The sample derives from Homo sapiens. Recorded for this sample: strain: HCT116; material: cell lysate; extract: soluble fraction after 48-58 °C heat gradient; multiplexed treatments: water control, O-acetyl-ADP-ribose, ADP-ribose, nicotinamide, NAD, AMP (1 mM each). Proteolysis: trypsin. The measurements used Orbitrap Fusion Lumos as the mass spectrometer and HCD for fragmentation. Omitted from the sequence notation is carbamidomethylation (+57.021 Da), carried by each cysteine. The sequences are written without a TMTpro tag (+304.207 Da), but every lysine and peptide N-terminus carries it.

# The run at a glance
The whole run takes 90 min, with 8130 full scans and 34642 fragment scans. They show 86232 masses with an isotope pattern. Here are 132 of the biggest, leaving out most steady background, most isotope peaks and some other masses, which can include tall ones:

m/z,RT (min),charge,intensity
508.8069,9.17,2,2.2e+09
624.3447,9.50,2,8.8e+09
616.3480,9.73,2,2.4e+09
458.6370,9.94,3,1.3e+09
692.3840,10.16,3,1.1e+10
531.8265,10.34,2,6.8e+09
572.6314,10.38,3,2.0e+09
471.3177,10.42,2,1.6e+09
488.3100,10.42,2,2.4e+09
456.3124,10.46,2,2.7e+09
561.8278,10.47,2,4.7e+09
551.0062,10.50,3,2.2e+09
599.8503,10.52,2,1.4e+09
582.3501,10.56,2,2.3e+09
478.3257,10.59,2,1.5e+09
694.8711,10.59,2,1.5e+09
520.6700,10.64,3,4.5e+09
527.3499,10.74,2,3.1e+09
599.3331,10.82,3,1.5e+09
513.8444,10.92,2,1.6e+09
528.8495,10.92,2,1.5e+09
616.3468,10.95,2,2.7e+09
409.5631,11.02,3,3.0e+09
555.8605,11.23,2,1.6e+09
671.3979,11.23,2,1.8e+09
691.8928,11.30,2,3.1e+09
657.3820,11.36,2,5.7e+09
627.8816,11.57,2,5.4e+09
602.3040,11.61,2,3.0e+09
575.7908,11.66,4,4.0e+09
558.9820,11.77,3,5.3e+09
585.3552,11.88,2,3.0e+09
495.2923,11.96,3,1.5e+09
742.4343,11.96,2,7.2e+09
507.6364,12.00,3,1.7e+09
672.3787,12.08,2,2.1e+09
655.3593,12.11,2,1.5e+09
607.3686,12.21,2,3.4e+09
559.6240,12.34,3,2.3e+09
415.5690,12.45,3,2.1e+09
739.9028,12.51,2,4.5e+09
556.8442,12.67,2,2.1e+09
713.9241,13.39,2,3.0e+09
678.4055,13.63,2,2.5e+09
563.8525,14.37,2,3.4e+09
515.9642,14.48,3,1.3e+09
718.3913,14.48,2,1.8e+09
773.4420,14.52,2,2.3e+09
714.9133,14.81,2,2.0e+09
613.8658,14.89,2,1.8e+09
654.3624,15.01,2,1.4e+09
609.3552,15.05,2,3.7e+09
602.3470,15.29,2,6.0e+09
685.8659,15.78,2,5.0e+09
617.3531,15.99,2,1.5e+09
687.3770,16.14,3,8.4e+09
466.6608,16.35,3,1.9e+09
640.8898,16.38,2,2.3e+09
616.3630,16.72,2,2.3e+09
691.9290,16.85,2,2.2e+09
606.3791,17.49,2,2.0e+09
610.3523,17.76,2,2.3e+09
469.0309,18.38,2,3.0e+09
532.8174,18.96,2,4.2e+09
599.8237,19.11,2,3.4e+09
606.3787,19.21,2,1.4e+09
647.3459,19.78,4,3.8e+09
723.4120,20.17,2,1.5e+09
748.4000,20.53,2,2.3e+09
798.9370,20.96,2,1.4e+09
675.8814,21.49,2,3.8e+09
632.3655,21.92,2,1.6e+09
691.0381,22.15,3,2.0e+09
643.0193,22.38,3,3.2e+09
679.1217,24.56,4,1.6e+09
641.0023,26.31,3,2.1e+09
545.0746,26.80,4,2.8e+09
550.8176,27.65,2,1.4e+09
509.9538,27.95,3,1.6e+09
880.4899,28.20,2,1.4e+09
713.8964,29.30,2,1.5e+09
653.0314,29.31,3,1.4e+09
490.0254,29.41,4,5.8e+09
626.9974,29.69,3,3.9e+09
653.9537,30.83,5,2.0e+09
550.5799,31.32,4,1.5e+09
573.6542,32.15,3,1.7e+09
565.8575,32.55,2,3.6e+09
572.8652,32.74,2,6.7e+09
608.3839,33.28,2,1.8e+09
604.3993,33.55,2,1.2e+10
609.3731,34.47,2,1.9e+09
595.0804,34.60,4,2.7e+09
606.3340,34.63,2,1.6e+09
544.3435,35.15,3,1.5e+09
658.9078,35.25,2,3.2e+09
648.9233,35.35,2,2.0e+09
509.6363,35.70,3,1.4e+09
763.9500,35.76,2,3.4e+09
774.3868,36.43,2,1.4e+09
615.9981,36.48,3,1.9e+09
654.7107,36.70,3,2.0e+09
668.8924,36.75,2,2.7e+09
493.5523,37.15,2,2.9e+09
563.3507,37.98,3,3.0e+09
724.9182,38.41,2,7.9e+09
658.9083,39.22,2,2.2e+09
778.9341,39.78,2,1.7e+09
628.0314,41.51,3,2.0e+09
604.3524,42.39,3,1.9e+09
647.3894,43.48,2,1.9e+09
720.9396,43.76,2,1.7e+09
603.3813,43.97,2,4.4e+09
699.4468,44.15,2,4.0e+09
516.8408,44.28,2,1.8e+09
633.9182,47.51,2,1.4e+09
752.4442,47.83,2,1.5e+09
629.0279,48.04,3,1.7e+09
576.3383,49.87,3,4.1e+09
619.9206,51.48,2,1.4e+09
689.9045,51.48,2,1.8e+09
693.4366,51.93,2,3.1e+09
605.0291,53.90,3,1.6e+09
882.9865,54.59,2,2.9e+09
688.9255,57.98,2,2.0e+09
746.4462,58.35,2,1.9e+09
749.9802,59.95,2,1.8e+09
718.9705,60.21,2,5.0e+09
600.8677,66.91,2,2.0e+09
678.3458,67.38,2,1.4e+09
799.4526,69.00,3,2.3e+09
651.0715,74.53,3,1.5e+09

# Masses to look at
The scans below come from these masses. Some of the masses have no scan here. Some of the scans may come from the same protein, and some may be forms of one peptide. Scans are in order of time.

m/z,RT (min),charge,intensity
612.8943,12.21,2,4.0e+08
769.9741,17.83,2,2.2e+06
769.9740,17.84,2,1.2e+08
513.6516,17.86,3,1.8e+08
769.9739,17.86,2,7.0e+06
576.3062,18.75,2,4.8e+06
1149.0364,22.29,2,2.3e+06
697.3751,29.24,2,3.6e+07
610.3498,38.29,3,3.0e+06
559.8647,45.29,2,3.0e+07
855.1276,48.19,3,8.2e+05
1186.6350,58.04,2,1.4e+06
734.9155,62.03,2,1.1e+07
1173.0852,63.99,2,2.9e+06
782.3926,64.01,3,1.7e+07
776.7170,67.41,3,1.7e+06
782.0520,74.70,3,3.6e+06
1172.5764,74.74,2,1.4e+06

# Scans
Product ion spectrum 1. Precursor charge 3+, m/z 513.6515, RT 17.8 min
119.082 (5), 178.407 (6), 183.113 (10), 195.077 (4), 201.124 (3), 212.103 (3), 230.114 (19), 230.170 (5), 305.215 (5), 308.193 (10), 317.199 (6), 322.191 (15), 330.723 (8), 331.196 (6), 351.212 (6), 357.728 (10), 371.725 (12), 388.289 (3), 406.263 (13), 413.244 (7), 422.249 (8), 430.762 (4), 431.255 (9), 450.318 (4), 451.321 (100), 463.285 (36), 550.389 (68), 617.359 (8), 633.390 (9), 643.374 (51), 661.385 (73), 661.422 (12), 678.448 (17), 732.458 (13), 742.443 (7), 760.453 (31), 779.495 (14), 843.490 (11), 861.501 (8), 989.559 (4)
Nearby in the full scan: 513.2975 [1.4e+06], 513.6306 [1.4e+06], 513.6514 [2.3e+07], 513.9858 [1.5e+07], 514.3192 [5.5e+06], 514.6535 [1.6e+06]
Suggested sequence: TGPTVTQVK (0.99)
Ion assignments:
183.11 → int. TV-H2O
201.12 → int. TV
212.10 → int. TQ-H2O
230.11 → int. TQ
305.22 → cleaved tag
406.26 → b1
451.32 → y1
463.29 → b2
550.39 → y2
633.39 → a4
643.37 → b4-H2O
661.39 → b4
661.42 → y3-NH3
678.45 → y3
732.46 → a5
742.44 → b5-H2O
760.45 → b5
779.50 → y4
843.49 → b6-H2O
861.50 → b6
989.56 → b7

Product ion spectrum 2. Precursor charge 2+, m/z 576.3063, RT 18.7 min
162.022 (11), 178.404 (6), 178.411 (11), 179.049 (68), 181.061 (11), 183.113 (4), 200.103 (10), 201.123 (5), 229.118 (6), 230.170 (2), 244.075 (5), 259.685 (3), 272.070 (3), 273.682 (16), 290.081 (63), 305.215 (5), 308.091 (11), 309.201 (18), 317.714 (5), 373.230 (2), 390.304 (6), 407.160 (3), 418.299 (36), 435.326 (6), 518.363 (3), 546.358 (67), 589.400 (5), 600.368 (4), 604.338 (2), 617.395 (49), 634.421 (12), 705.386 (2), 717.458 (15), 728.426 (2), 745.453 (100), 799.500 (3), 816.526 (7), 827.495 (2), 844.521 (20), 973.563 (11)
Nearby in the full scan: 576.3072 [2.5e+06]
Suggested sequence: LQAQVEC (0.99)
Ion assignments:
179.05 → y1
200.10 → int. QA
201.12 → int. VE-CO
229.12 → int. VE
290.08 → y2-H2O
305.22 → cleaved tag
308.09 → y2
390.30 → a1
407.16 → y3
418.30 → b1
518.36 → a2
546.36 → b2
589.40 → a3
600.37 → b3-NH3
617.40 → b3
717.46 → a4
728.43 → b4-NH3
745.45 → b4
816.53 → a5
827.50 → b5-NH3
844.52 → b5
973.56 → b6

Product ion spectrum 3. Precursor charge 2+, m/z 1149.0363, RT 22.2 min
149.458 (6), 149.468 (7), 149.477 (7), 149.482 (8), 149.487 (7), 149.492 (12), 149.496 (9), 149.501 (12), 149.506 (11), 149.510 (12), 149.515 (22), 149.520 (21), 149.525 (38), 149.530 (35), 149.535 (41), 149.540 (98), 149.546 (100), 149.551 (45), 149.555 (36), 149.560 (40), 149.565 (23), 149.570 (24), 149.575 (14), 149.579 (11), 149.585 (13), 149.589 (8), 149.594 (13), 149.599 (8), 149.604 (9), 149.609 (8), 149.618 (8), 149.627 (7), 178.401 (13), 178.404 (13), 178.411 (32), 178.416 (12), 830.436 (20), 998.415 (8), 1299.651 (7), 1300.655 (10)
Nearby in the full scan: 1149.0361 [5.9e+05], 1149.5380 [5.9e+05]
Suggested sequence: CNCVCPGTVDTPSLQER (0.60)
Ion assignments:
830.44 → y7
998.42 → b5
1299.65 → y12
1300.66 → y12 isotope

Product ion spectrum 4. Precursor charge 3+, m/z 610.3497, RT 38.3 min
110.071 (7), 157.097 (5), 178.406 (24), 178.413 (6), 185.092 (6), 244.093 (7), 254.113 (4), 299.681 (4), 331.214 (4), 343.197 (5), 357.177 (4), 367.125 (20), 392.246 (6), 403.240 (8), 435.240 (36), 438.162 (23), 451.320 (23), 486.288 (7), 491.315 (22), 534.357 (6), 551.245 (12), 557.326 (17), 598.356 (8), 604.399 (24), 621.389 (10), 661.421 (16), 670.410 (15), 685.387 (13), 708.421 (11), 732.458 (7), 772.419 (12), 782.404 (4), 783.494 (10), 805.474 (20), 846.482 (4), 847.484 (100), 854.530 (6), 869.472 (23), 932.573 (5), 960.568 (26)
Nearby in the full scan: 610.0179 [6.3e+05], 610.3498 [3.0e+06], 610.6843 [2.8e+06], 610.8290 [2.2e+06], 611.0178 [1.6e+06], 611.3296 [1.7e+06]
Suggested sequence: SVLGADLPSSM(ox)K (0.99)
Ion assignments:
157.10 → int. PS-CO
185.09 → int. PS
244.09 → int. GAD
299.68 → y2^2+
343.20 → y3^2+
357.18 → int. LGAD
392.25 → b1
403.24 → y5-CH4SO^2+
435.24 → y5^2+
451.32 → y1
491.32 → b2
534.36 → y2-CH4SO
598.36 → y2
604.40 → b3
621.39 → y3-CH4SO
661.42 → b4
685.39 → y3
708.42 → y4-CH4SO
732.46 → b5
772.42 → y4
805.47 → y5-CH4SO
847.48 → b6
869.47 → y5
932.57 → a7
960.57 → b7

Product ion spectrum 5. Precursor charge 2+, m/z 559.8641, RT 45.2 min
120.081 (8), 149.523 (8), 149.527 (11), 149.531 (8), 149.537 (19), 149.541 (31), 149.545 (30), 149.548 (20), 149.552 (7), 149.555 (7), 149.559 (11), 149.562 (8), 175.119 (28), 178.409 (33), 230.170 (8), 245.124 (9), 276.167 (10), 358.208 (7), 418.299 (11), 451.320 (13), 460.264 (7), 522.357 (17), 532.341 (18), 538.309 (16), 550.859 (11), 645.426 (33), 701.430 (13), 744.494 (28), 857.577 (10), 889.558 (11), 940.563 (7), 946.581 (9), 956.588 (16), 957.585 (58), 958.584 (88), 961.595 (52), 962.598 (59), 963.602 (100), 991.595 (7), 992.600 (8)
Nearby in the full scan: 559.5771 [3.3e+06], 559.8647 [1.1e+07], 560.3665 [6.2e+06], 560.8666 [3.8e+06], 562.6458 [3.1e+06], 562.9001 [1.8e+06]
Suggested sequence: INLVLSR (0.99)
Ion assignments:
175.12 → y1
245.12 → y2-NH3
358.21 → y3-NH3
418.30 → b1
532.34 → b2
550.86 → parent-H2O^2+
645.43 → b3
701.43 → y6
744.49 → b4
857.58 → b5

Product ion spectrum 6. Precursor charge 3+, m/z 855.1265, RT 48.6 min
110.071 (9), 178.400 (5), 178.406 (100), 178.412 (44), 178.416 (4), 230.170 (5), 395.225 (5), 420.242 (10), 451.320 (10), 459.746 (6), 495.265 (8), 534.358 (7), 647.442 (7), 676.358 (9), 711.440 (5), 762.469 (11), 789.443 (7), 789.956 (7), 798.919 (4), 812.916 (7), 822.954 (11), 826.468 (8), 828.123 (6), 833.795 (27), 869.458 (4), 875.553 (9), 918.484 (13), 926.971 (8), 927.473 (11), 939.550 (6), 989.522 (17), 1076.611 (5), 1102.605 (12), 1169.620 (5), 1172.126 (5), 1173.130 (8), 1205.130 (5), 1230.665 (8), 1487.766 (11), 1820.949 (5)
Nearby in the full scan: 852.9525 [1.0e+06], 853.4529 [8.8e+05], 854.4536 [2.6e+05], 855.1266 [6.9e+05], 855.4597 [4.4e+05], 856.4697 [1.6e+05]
Suggested sequence: DQQLEALQQEHLDLM(ox)K (0.99)
Ion assignments:
110.07 → Imm-H
420.24 → b1
451.32 → y1
534.36 → y2-CH4SO
647.44 → y3-CH4SO
676.36 → b3
711.44 → y3
762.47 → y4-CH4SO
789.44 → b4
812.92 → b11^2+
826.47 → y4
833.80 → parent-CH4SO^3+
869.46 → b12^2+
875.55 → y5-CH4SO
918.48 → b5
926.97 → b13^2+
927.47 → b13^2+ isotope
939.55 → y5
989.52 → b6
1076.61 → y6
1102.61 → b7
1230.67 → b8
1487.77 → b10

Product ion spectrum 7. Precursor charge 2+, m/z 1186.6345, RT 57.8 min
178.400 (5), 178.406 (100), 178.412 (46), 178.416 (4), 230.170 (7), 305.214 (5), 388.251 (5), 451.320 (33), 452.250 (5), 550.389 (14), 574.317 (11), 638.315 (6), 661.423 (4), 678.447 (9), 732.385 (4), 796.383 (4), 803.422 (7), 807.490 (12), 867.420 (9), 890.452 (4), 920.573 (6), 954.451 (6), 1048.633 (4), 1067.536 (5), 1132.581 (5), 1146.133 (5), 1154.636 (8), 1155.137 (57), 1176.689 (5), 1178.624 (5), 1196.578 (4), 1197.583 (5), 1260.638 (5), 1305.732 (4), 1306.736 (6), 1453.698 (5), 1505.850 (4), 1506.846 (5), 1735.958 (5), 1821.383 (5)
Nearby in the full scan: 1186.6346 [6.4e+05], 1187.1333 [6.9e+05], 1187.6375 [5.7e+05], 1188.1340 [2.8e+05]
Suggested sequence: M(ox)ADSAASLEQQLEQVK (0.99)
Ion assignments:
305.21 → cleaved tag
451.32 → y1
452.25 → b1
550.39 → y2
574.32 → b3-CH4SO
638.32 → b3
661.42 → y3-NH3
678.45 → y3
732.39 → b5-CH4SO
796.38 → b5
803.42 → b6-CH4SO
807.49 → y4
867.42 → b6
890.45 → b7-CH4SO
920.57 → y5
954.45 → b7
1048.63 → y6
1067.54 → b8
1132.58 → b9-CH4SO
1154.64 → parent-CH4SO^2+
1176.69 → y7
1196.58 → b9
1197.58 → b9 isotope
1260.64 → b10-CH4SO
1305.73 → y8
1505.85 → y10
1506.85 → y10 isotope

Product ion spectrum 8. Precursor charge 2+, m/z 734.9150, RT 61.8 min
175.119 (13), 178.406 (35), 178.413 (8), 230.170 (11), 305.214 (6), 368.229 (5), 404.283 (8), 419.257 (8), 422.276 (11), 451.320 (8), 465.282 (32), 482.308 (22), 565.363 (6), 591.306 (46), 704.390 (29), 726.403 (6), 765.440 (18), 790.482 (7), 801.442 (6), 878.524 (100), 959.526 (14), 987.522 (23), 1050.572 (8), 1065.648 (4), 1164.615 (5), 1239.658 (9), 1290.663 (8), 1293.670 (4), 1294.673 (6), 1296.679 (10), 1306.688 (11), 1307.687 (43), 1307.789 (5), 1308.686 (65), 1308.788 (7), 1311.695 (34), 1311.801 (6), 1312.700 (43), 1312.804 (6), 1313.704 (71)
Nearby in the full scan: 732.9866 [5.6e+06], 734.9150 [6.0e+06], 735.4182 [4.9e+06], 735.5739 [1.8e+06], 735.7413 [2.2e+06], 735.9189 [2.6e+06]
Suggested sequence: NGDLPWPPLR (0.99)
Ion assignments:
175.12 → y1
305.21 → cleaved tag
368.23 → y3-NH3
419.26 → b1
465.28 → y4-NH3
482.31 → y4
591.31 → b3
704.39 → b4
726.40 → parent-NH3^2+
765.44 → y6
801.44 → b5
878.52 → y7
959.53 → a6
987.52 → b6
1050.57 → y9

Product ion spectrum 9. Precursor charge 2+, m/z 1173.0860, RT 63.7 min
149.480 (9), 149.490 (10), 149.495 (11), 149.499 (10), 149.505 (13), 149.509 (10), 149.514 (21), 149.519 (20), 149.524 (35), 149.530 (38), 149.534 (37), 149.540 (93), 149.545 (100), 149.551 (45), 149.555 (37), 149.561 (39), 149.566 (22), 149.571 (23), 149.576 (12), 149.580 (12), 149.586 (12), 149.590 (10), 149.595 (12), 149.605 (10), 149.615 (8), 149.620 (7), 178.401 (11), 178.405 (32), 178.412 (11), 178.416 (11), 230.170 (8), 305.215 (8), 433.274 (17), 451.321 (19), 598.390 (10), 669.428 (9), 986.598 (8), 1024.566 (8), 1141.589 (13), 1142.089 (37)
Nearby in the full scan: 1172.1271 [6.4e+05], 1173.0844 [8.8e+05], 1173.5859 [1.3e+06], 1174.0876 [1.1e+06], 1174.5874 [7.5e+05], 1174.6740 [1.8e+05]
Suggested sequence: QYM(ox)EGFNDELEAFK (0.90)
Ion assignments:
305.22 → cleaved tag
433.27 → b1
451.32 → y1
598.39 → y2
669.43 → y3

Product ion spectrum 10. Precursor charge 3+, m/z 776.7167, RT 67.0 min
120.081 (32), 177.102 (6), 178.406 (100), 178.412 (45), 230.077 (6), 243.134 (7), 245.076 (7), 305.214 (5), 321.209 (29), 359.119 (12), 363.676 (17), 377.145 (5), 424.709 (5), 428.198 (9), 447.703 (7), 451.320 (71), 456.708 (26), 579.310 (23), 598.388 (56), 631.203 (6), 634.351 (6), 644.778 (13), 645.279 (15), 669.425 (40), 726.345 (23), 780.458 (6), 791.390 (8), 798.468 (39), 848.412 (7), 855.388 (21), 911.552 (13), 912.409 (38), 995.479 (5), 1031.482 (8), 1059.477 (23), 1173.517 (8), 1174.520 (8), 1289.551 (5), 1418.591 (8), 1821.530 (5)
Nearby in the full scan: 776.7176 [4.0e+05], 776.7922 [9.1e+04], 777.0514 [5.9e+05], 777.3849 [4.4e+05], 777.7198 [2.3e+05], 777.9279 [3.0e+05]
Compared with scan 9, this peptide measures about 17.03 Da lighter. Recurring here: scan 9's y1, y2 and y3.
Suggested sequence: Q(-nh3)YM(ox)EGFNDELEAFK (0.75)
Ion assignments:
120.08 → Imm-F
230.08 → int. ND
243.13 → int. EL
245.08 → int. DE
305.21 → cleaved tag
359.12 → int. NDE
377.15 → int. FND
451.32 → y1
579.31 → b2
598.39 → y2
669.43 → y3
726.35 → b3
780.46 → y4-H2O
791.39 → b4-CH4SO
798.47 → y4
848.41 → b5-CH4SO
855.39 → b4
911.55 → y5
912.41 → b5
995.48 → b6-CH4SO
1031.48 → a6
1059.48 → b6
1173.52 → b7
1174.52 → b7 isotope

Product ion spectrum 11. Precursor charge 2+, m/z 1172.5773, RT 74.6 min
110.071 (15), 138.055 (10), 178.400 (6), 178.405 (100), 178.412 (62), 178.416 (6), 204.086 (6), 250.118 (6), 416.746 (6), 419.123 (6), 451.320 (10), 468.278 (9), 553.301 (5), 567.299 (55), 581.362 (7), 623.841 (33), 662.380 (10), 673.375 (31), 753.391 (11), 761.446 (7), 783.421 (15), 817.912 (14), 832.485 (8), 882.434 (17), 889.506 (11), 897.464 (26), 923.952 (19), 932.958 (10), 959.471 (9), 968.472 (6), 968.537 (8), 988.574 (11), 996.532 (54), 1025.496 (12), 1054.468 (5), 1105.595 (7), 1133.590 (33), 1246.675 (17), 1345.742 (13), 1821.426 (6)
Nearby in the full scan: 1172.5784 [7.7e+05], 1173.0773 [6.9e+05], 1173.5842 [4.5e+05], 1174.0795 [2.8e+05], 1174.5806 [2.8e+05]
Suggested sequence: YLSDNVHLVCEETANYL (0.99)
Ion assignments:
110.07 → Imm-H
419.12 → int. CEE
468.28 → b1
581.36 → b2
623.84 → b8^2+
673.38 → b9^2+
753.39 → b10^2+
783.42 → b4
817.91 → b11^2+
882.43 → b12^2+
897.46 → b5
923.95 → b13-H2O^2+
932.96 → b13^2+
959.47 → b14-H2O^2+
968.47 → b14^2+
968.54 → a6
996.53 → b6
1025.50 → b15^2+
1105.60 → a7
1133.59 → b7
1246.68 → b8
1345.74 → b9

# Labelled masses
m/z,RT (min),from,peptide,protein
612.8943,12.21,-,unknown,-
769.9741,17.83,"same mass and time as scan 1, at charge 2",TGPTVTQVK,TCOF1
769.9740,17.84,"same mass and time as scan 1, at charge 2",TGPTVTQVK,TCOF1
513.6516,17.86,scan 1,TGPTVTQVK,TCOF1
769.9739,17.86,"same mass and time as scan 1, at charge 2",TGPTVTQVK,TCOF1
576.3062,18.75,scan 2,LQAQVEC,GOLGA3
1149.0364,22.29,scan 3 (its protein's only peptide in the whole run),CNCVCPGTVDTPSLQER (uncertain),"BDH2, if the peptide is right (rests on one peptide)"
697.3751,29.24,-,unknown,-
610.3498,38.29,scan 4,SVLGADLPSSM(ox)K,TCOF1
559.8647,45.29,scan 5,INLVLSR,DHFR (or a close relative)
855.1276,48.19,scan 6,DQQLEALQQEHLDLM(ox)K,GOLGA3
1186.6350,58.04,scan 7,M(ox)ADSAASLEQQLEQVK,GOLGA3
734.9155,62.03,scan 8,NGDLPWPPLR,DHFR
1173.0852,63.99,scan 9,QYM(ox)EGFNDELEAFK,CDC37
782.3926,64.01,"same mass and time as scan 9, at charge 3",QYM(ox)EGFNDELEAFK,CDC37
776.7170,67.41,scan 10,Q(-nh3)YM(ox)EGFNDELEAFK (uncertain),"CDC37, if the peptide is right"
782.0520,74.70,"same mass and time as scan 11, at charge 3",YLSDNVHLVCEETANYL,CDC37
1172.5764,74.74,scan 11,YLSDNVHLVCEETANYL,CDC37

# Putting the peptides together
- Scans 1 and 4: 2 peptides of Treacle protein (TCOF1, Q13428). These scans cover residues 111-122 and 747-755 of its 1488 residues.
- Scans 2, 6 and 7: 3 peptides of Golgin subfamily A member 3 (GOLGA3, Q08378). These scans cover residues 449-455, 687-702 and 709-724 of its 1498 residues.
- Scans 5 and 8: 2 peptides of Dihydrofolate reductase (DHFR, P00374). These scans cover residues 20-29 and 72-78 of its 187 residues. 1 of the peptides could also come from a close relative.
- Scans 9 and 11: 2 peptides of Hsp90 co-chaperone Cdc37 (CDC37, Q16543). These scans cover residues 174-190 and 247-260 of its 378 residues. Scan 10 may belong here too.